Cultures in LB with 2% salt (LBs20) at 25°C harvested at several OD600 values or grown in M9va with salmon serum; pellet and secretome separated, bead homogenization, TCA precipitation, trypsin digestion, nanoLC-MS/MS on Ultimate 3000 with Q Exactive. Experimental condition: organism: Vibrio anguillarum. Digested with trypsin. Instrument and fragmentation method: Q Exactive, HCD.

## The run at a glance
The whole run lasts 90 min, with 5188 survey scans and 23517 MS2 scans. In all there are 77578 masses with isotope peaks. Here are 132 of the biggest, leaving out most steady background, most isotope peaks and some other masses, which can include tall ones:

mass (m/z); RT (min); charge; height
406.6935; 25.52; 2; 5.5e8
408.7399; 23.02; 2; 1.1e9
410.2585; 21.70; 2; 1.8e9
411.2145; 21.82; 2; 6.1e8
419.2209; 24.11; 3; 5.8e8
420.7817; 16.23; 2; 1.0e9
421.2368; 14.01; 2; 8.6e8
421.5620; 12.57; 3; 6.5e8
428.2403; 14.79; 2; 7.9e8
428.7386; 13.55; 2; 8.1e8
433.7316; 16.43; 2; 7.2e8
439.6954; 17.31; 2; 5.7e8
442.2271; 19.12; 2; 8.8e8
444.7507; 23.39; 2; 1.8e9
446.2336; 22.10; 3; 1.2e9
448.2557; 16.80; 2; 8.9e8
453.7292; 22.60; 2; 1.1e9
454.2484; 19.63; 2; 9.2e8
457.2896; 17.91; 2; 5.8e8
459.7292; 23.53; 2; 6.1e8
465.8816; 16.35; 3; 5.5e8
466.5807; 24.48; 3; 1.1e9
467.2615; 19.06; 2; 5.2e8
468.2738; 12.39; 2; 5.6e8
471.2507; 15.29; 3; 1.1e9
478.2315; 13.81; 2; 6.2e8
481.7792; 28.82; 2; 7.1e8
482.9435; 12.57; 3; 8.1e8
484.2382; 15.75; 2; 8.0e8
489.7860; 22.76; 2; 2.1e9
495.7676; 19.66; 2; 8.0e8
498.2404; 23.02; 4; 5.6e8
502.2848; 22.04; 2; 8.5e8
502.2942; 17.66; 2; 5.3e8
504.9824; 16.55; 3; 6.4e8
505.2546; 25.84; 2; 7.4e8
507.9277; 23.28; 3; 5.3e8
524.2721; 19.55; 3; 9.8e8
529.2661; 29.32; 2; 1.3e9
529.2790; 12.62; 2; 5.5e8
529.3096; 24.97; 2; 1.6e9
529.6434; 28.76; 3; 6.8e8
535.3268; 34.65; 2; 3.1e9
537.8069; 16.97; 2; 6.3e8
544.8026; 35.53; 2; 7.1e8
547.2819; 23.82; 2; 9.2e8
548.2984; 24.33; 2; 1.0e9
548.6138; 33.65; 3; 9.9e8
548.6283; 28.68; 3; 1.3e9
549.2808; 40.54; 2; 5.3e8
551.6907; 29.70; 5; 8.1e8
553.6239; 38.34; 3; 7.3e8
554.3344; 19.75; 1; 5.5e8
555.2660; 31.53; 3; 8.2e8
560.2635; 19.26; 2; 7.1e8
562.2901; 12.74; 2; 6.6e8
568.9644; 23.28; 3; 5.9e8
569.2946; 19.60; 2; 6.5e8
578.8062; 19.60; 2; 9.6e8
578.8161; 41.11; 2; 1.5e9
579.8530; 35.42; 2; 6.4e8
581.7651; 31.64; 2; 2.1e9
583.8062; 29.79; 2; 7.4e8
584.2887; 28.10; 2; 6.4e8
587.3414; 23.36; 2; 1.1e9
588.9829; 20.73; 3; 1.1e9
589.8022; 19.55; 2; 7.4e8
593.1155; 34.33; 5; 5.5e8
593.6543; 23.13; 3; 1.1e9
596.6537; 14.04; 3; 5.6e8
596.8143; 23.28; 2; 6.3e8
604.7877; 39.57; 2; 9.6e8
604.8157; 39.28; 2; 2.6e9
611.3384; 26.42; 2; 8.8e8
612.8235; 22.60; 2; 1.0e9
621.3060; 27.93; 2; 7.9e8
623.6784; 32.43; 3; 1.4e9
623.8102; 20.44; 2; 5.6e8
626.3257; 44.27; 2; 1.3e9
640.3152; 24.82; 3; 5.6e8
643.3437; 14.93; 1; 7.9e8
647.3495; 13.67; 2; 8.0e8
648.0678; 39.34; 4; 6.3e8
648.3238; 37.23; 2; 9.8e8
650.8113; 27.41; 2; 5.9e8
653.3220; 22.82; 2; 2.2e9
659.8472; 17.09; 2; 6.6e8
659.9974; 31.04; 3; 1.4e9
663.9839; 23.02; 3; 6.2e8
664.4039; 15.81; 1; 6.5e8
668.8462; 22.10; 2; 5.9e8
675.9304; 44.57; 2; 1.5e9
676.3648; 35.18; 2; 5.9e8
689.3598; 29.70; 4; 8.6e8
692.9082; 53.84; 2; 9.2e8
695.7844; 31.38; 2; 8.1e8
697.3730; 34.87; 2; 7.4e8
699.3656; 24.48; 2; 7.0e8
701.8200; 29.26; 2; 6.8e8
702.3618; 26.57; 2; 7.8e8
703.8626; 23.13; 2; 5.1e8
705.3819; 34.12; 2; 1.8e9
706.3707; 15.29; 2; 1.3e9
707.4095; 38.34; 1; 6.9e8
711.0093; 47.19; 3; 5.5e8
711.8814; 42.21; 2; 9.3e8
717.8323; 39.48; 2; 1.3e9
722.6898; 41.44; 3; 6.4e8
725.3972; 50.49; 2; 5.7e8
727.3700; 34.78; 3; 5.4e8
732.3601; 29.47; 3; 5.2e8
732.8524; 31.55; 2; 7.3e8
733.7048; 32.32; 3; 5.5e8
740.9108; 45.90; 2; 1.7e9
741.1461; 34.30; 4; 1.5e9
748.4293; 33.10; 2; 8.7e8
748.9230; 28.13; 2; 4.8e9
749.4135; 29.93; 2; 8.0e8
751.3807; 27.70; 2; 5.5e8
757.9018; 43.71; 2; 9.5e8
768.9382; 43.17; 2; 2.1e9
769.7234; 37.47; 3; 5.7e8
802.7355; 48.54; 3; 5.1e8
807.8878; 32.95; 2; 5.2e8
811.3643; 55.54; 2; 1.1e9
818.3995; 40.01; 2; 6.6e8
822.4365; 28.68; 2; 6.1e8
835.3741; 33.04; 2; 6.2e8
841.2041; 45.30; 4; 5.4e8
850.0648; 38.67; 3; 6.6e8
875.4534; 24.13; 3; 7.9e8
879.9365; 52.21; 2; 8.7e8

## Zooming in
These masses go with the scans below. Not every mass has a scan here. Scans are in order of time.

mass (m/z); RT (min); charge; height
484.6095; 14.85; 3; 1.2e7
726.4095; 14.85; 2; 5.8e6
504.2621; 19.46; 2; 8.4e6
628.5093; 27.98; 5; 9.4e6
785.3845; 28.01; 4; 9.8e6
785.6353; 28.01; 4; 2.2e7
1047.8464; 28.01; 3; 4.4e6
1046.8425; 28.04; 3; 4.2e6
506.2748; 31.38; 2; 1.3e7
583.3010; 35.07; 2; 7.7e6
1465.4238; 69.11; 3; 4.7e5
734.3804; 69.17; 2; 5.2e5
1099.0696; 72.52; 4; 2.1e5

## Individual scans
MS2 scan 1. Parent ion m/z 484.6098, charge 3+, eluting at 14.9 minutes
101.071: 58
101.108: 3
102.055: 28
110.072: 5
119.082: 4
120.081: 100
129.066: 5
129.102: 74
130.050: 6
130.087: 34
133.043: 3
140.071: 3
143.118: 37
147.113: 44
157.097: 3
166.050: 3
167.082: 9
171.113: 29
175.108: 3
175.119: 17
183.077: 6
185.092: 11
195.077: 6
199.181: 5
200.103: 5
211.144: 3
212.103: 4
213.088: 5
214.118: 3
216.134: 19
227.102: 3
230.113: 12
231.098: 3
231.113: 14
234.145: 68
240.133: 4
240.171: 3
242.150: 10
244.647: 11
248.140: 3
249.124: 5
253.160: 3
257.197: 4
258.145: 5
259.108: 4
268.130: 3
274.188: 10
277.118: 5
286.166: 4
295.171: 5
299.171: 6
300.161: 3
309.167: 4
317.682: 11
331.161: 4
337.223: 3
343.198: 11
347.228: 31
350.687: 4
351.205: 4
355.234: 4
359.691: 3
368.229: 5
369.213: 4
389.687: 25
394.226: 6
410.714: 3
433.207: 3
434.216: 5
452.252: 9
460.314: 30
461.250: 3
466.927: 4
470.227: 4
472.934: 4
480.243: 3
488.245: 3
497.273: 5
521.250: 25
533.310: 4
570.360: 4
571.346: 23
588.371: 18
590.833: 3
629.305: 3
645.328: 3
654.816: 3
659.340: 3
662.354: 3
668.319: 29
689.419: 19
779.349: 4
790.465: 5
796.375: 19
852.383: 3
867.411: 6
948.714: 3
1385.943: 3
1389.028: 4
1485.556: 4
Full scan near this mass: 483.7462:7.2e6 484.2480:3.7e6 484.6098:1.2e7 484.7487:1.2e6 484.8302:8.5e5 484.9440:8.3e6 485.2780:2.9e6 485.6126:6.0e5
Fragment matches: y1 at 147.11; y2 at 234.15; y3 at 347.23; y4 at 460.31; y5 at 588.37; y6 at 689.42; y7 at 790.47; b2 at 257.20; b2++ at 129.10; b4 at 533.31; b5 at 662.35; y1-NH3 at 130.09; y2-H2O at 216.13; y5-H2O at 570.36; y5-NH3 at 571.35; b2-NH3 at 240.17; b3-H2O at 368.23; b3-NH3 at 369.21; b5-NH3 at 645.33; b8-NH3++ at 488.25; a1 at 101.11; int(TQ-H2O) at 212.10; int(ET-H2O) at 213.09; int(TQ) at 230.11; int(ET) at 231.10; int(KE-H2O) at 240.13; int(QL) at 242.15; int(EF-CO) at 249.12; int(KE) at 258.15; int(EF-H2O) at 259.11; int(EF) at 277.12; int(TTQ) at 331.16; int(TQL) at 343.20; int(QLL) at 355.23; immonium Q at 101.07; immonium E at 102.06; immonium F at 120.08
Sequence: KKEFETTQLLSK [99%]

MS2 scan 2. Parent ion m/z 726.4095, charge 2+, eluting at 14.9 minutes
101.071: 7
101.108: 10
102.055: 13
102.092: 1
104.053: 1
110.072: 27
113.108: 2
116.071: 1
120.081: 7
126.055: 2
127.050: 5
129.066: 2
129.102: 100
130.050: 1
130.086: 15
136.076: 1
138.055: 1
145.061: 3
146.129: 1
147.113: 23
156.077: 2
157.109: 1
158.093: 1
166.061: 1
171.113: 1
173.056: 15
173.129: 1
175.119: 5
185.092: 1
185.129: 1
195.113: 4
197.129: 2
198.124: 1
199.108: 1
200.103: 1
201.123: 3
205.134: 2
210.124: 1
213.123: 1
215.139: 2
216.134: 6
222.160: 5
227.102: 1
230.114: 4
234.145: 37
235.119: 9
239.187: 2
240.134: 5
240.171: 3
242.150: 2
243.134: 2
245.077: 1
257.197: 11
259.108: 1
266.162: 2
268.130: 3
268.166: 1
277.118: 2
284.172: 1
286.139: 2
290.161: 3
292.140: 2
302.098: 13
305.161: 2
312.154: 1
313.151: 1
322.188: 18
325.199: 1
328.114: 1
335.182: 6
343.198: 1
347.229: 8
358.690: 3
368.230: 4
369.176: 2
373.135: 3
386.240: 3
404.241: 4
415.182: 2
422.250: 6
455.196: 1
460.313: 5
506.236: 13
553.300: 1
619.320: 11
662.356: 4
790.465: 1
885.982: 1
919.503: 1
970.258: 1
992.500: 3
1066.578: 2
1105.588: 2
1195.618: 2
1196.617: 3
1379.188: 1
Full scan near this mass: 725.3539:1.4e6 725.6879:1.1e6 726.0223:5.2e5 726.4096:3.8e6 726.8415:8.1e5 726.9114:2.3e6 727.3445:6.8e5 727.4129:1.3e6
The same neutral mass as scan 1, at another charge and at about the same time. The peaks in common include scan 1's b2, b5, y1, y2, y3, y4 and y7.
Fragment matches: y1 at 147.11; y2 at 234.15; y3 at 347.23; y4 at 460.31; y7 at 790.47; y8 at 919.50; y9 at 1066.58; y10 at 1195.62; b2 at 257.20; b3 at 386.24; b5 at 662.36; b8 at 992.50; b9 at 1105.59; b9++ at 553.30; y1-H2O at 129.10; y1-NH3 at 130.09; y2-H2O at 216.13; b2-H2O at 239.19; b2-NH3 at 240.17; b3-H2O at 368.23; a1 at 101.11; int(TQL) at 343.20; immonium Q at 101.07; immonium E at 102.06; immonium F at 120.08
Sequence: KKEFETTQLLSK [99%]

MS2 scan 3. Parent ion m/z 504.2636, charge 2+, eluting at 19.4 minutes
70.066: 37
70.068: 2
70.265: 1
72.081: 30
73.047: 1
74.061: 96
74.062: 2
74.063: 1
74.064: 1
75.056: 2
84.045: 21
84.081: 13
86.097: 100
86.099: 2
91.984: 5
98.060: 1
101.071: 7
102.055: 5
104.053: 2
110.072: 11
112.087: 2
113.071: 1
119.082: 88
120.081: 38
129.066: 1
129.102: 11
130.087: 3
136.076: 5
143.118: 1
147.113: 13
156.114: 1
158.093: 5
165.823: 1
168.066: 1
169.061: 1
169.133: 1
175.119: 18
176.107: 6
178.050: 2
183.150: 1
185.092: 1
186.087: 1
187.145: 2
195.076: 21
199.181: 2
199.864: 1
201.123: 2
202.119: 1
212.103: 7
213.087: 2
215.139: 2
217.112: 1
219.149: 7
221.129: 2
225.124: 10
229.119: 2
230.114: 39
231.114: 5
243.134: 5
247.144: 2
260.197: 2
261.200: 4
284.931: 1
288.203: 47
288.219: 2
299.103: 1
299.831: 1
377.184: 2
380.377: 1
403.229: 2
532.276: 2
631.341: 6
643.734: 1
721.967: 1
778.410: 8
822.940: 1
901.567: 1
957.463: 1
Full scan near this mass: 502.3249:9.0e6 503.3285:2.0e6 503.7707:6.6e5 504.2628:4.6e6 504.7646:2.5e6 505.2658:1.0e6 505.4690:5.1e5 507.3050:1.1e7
Fragment matches: y1 at 175.12; y2 at 288.20; y3 at 403.23; y4 at 532.28; y5 at 631.34; y6 at 778.41; b2 at 230.11; b3 at 377.18; y1-NH3 at 158.09; b2-H2O at 212.10; b2-NH3 at 213.09; a1 at 74.06; a2 at 202.12; int(VE-CO) at 201.12; int(FV-CO) at 219.15; int(VE) at 229.12; int(FV) at 247.14; immonium V at 72.08; immonium E-H2O at 84.05; immonium L/I at 86.10; immonium Q at 101.07; immonium E at 102.06; immonium R-NH3 at 112.09; immonium F at 120.08
Sequence: TQFVEDLR [99%]

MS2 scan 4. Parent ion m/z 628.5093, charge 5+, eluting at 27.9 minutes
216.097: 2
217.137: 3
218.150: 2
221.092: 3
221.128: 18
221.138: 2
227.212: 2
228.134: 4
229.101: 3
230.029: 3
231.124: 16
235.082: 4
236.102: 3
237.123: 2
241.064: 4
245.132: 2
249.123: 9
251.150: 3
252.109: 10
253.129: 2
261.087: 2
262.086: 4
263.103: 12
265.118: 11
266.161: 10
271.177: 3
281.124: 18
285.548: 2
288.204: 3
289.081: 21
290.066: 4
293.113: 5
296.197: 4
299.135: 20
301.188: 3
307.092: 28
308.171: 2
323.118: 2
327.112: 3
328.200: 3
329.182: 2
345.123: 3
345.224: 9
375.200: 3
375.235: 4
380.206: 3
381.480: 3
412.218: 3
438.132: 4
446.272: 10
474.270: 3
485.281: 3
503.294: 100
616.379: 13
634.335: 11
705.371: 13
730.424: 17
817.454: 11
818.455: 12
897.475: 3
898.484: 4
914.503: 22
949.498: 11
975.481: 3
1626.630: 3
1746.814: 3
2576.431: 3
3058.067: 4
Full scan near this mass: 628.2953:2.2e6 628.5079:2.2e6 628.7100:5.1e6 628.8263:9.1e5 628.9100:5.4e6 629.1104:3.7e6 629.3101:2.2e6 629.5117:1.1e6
Fragment matches: y2 at 288.20; y3 at 345.22; y4 at 446.27; y5 at 503.29; y6 at 616.38; y7 at 730.42; y8 at 817.45; y9 at 914.50; b2 at 266.16; b3 at 380.21; y2-NH3 at 271.18; y3-NH3 at 328.20; y5-H2O at 485.28; y9-NH3 at 897.48; int(GTG) at 216.10; int(PSN-H2O) at 281.12; int(PSN) at 299.14; int(HLG) at 308.17; int(C(cam)PS-H2O) at 327.11; int(LGTG) at 329.18; int(C(cam)PS) at 345.12; int(PSNL) at 412.22
Sequence: KHNHGFMWNEHLGYVLTC(cam)PSNLGTGLR [90%]

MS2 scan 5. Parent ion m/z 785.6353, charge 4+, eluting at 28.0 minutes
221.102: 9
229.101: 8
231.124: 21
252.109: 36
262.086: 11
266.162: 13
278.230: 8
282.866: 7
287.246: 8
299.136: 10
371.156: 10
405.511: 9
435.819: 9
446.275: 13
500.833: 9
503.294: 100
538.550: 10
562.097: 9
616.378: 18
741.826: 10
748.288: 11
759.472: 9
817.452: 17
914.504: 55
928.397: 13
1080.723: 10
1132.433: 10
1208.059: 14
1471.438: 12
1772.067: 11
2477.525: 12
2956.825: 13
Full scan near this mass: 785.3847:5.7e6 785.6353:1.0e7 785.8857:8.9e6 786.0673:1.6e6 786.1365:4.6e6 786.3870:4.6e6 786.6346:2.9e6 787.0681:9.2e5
Fragment matches: y4 at 446.28; y5 at 503.29; y6 at 616.38; y8 at 817.45; y9 at 914.50; b2 at 266.16; int(HN) at 252.11; int(TC(cam)) at 262.09; int(PSN) at 299.14
Sequence: KHNHGFMWNEHLGYVLTC(cam)PSNLGTGLR isolated at M+1 [50%]

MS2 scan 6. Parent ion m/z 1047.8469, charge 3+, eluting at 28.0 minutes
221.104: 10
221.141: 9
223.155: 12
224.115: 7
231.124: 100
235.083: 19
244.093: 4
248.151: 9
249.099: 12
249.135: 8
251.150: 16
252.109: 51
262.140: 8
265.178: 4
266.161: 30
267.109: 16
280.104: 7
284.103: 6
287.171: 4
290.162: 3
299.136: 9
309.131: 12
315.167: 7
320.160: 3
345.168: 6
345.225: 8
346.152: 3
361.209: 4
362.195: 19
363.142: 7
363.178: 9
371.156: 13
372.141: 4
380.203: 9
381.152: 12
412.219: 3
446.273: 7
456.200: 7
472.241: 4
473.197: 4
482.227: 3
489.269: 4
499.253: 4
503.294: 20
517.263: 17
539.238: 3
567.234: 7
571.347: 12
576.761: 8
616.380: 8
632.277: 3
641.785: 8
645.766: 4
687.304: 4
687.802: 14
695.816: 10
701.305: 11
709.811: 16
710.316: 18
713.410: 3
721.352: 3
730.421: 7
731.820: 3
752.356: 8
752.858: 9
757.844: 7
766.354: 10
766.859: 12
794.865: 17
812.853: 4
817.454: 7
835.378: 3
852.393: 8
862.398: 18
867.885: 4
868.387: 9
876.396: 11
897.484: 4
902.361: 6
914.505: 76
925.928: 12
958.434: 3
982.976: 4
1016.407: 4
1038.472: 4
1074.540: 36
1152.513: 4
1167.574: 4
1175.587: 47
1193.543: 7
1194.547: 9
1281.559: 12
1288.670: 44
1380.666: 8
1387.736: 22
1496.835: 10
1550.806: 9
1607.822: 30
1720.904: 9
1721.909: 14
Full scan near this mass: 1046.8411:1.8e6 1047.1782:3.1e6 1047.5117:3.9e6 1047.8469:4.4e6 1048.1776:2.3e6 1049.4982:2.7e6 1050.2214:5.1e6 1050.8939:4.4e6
Fragment matches: y3 at 345.23; y4 at 446.27; y5 at 503.29; y6 at 616.38; y7 at 730.42; y8 at 817.45; y9 at 914.51; y10 at 1074.54; y11 at 1175.59; y12 at 1288.67; y13 at 1387.74; y14 at 1550.81; y15 at 1607.82; y16 at 1720.90; b2 at 266.16; b3 at 380.20; b4 at 517.26; b6 at 721.35; b7 at 852.39; b8 at 1038.47; b9 at 1152.51; b9++ at 576.76; b10 at 1281.56; b11++ at 709.81; b12++ at 766.35; b13++ at 794.87; b14++ at 876.40; b15++ at 925.93; y9-NH3 at 897.48; b2-H2O at 248.15; b2-NH3 at 249.14; b3-H2O at 362.20; b3-NH3 at 363.18; b4-H2O at 499.25; b10-H2O++ at 632.28; b11-NH3++ at 701.31; b12-NH3++ at 757.84; b14-NH3++ at 867.89; a4 at 489.27; int(HL-CO) at 223.16; int(HN-CO) at 224.12; int(NE) at 244.09; int(EH-H2O) at 249.10; int(HL) at 251.15; int(HN) at 252.11; int(EH) at 267.11; int(PSN) at 299.14; int(NHG) at 309.13; int(SNL) at 315.17; int(GYV) at 320.16; int(NEH-H2O) at 363.14; int(NEH) at 381.15; int(PSNL) at 412.22; int(NHGF) at 456.20; int(HGFM) at 473.20; int(WNEH) at 567.23; b11++ M+1 at 710.32; b12++ M+1 at 766.86; b14-NH3++ M+1 at 868.39; y16 M+1 at 1721.91
Sequence: KHNHGFMWNEHLGYVLTC(cam)PSNLGTGLR isolated at M+3 [99%]

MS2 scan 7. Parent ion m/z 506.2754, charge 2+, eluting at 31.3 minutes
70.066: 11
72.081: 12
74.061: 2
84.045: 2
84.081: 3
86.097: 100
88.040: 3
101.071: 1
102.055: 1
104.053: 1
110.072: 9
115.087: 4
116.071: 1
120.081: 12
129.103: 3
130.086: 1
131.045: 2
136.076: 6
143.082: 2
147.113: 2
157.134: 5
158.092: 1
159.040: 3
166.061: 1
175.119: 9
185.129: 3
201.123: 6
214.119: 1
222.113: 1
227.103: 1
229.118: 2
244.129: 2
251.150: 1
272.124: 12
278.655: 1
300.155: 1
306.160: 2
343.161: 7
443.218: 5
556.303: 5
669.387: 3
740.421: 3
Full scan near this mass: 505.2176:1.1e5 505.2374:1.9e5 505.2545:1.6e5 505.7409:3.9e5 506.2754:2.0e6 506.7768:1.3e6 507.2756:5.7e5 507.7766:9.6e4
Fragment matches: y1 at 175.12; y2 at 306.16; y3 at 443.22; y4 at 556.30; y4++ at 278.66; y5 at 669.39; y6 at 740.42; b1 at 159.04; b2 at 272.12; b3 at 343.16; y1-NH3 at 158.09; a1 at 131.05; a2 at 244.13; int(IA-CO) at 157.13; int(IA) at 185.13; int(LH) at 251.15; immonium L/I at 86.10; immonium D at 88.04; immonium M at 104.05; immonium H at 110.07
Sequence: (carb)-DIALLHMR [85%]

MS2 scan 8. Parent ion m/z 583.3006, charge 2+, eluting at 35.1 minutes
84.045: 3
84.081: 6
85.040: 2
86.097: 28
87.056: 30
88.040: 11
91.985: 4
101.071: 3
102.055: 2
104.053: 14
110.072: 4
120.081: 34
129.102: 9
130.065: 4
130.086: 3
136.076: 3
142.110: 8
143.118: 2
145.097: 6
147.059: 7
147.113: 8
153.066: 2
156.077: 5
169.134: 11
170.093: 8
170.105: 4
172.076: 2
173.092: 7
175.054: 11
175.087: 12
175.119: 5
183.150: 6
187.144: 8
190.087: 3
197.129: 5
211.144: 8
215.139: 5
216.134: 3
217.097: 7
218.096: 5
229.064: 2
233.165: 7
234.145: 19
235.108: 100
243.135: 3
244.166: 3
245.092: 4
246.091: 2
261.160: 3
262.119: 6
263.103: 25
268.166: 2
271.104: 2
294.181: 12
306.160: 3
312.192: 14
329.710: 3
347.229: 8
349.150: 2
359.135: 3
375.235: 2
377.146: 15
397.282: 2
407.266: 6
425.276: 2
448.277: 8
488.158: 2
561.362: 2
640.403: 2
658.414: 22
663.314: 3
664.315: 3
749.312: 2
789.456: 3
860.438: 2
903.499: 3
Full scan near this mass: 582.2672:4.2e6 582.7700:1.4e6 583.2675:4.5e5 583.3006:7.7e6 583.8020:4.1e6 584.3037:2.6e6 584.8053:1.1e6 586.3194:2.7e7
Fragment matches: y1 at 147.11; y2 at 234.15; y3 at 347.23; y4 at 448.28; y5 at 561.36; y6 at 658.41; y6++ at 329.71; y7 at 789.46; y8 at 903.50; b2 at 263.10; b3 at 377.15; y1-H2O at 129.10; y1-NH3 at 130.09; y2-H2O at 216.13; y6-H2O at 640.40; b2-H2O at 245.09; b3-H2O at 359.14; a1 at 88.04; a2 at 235.11; a3 at 349.15; int(PL-CO) at 183.15; int(LT-CO) at 187.14; int(LT-H2O) at 197.13; int(PL) at 211.14; int(LT) at 215.14; int(NM-CO) at 218.10; int(NM) at 246.09; int(FN) at 262.12; int(PLT-H2O) at 294.18; int(PLT) at 312.19; int(PLTI) at 425.28; immonium K-NH3 at 84.08; immonium L/I at 86.10; immonium N at 87.06; immonium M at 104.05; immonium F at 120.08
Sequence: DFNMPLTISK [99%]

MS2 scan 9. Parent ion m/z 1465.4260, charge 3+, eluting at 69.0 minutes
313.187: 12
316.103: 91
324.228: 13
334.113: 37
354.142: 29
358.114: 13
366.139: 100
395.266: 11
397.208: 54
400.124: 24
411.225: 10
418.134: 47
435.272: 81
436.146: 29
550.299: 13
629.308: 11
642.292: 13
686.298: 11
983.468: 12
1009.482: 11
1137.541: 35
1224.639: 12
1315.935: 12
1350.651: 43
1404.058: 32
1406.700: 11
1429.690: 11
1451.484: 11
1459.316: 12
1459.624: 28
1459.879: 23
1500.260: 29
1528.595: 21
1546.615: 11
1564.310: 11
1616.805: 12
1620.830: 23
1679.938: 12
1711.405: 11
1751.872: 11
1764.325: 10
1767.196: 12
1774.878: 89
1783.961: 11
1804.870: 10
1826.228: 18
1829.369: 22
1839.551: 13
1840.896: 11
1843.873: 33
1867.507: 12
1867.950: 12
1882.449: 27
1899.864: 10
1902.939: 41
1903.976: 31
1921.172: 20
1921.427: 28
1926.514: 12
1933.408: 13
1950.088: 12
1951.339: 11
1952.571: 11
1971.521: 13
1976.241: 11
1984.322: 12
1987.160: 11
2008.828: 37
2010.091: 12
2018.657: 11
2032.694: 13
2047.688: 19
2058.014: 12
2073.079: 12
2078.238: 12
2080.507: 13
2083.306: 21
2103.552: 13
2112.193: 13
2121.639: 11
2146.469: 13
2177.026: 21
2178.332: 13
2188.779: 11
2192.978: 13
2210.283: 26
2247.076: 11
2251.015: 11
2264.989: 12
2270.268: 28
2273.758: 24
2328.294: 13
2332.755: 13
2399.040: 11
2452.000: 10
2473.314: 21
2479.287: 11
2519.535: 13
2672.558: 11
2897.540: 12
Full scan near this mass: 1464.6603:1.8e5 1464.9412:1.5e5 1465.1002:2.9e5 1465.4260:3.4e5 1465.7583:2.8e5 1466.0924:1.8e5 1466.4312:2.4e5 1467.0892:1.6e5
Fragment matches: y3 at 435.27; y4 at 550.30; y8 at 1009.48; y9 at 1137.54; y11 at 1350.65; y15 at 1774.88; y26++ at 1500.26; y27++ at 1564.31; y28++ at 1620.83; b4 at 395.27; y30-H2O++ at 1711.41
Sequence: LAPLADNMQAQLKPLAEN(deam)MQAQLKPLVDNVQAQMEDLFR isolated at M+1 [55%]; alternatively LAPLADNMQAQLKPLAENMQAQ(deam)LKPLVDNVQAQMEDLFR isolated at M+1 [20%]; alternatively LAPLADNMQAQLKPLAENMQ(deam)AQLKPLVDNVQAQMEDLFR isolated at M+1 [15%]

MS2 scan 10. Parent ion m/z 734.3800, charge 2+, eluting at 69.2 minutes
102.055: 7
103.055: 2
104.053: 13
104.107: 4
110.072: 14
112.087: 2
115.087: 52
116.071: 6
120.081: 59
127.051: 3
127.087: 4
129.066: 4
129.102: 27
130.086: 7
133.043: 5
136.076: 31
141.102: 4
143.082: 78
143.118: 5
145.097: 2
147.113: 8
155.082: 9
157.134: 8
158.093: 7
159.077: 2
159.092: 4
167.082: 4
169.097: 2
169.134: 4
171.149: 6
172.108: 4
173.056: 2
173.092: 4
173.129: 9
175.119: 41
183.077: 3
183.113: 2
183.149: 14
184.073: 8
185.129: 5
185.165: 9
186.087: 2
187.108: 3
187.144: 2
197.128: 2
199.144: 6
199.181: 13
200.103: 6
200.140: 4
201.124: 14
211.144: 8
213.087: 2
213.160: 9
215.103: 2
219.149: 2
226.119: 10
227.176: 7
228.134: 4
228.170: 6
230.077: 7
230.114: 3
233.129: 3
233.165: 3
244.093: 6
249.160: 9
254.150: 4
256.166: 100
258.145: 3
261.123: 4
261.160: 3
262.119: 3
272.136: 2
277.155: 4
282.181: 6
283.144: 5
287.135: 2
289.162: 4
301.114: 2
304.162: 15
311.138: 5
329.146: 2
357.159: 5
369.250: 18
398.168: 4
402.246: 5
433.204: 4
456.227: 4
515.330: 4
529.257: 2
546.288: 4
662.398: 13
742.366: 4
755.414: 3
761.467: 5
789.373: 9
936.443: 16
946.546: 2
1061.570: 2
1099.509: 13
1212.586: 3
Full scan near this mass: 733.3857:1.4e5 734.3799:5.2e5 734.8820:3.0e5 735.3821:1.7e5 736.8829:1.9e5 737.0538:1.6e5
Fragment matches: y1 at 175.12; y2 at 304.16; y3 at 433.20; y4 at 546.29; y6 at 789.37; y7 at 936.44; y8 at 1099.51; y9 at 1212.59; b1 at 143.08; b2 at 256.17; b3 at 369.25; y1-NH3 at 158.09; y2-NH3 at 287.14; y4-NH3 at 529.26; a1 at 115.09; a2 at 228.17; int(LL-CO) at 199.18; int(LL) at 227.18; int(NE) at 244.09; int(LY-CO) at 249.16; int(FN) at 262.12; int(LY) at 277.16; int(YF-CO) at 283.14; int(YF) at 311.14; immonium E at 102.06; immonium R-NH3 at 112.09; immonium F at 120.08; immonium Y at 136.08
Sequence: (carb)-VLLYFNEIEER [90%]

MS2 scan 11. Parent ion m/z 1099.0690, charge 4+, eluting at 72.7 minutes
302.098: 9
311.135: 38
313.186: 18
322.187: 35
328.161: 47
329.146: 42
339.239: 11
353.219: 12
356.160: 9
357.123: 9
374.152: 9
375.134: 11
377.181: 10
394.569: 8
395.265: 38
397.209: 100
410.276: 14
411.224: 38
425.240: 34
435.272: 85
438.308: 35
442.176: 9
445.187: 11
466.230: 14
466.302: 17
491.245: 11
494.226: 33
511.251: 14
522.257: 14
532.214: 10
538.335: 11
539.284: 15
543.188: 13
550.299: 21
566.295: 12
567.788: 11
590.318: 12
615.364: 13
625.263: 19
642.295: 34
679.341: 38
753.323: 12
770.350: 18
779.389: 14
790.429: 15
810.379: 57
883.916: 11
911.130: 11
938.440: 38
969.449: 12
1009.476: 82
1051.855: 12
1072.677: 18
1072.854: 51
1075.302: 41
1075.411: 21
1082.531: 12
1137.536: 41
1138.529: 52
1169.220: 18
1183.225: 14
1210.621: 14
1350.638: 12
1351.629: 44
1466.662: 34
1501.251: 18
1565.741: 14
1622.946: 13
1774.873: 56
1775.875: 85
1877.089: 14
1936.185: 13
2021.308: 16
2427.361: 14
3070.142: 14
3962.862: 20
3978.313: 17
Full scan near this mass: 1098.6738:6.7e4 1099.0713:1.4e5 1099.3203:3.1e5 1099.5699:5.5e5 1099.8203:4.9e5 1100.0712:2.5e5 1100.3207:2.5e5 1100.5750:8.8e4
Fragment matches: y2 at 322.19; y3 at 435.27; y4 at 550.30; y5 at 679.34; y6 at 810.38; y7 at 938.44; y8 at 1009.48; y9 at 1137.54; y11 at 1351.63; y12 at 1466.66; y13 at 1565.74; y15 at 1775.88; b4 at 395.27; b5 at 466.30; a5 at 438.31; int(AQL) at 313.19; int(QAQ) at 328.16; int(LKP) at 339.24; int(APLA) at 353.22; int(ENM-H2O) at 357.12; int(NMQ) at 374.15; int(ENM) at 375.13; int(PLAD) at 397.21; int(KPLA) at 410.28; int(PLAE) at 411.22; int(PLVD) at 425.24; int(NMQA) at 445.19; int(PLADN) at 511.25; int(PLADNM) at 642.30
Sequence: LAPLADNMQAQLKPLAENMQAQLKPLVDN(deam)VQAQMEDLFR [60%]; alternatively LAPLADNMQAQLKPLAENMQAQLKPLVDNVQ(deam)AQMEDLFR [25%]

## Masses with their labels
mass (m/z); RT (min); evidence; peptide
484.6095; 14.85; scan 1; KKEFETTQLLSK
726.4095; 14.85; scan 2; KKEFETTQLLSK
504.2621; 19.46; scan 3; TQFVEDLR
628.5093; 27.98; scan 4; KHNHGFMWNEHLGYVLTC(cam)PSNLGTGLR
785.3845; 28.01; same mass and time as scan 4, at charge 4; KHNHGFMWNEHLGYVLTC(cam)PSNLGTGLR
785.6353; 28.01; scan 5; KHNHGFMWNEHLGYVLTC(cam)PSNLGTGLR isolated at M+1 (uncertain)
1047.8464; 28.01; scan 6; KHNHGFMWNEHLGYVLTC(cam)PSNLGTGLR isolated at M+3
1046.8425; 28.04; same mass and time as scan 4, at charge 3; KHNHGFMWNEHLGYVLTC(cam)PSNLGTGLR
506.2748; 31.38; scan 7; (carb)-DIALLHMR
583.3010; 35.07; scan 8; DFNMPLTISK
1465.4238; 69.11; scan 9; LAPLADNMQAQLKPLAEN(deam)MQAQLKPLVDNVQAQMEDLFR isolated at M+1 (uncertain)
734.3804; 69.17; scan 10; (carb)-VLLYFNEIEER
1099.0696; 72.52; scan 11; LAPLADNMQAQLKPLAENMQAQLKPLVDN(deam)VQAQMEDLFR (site uncertain)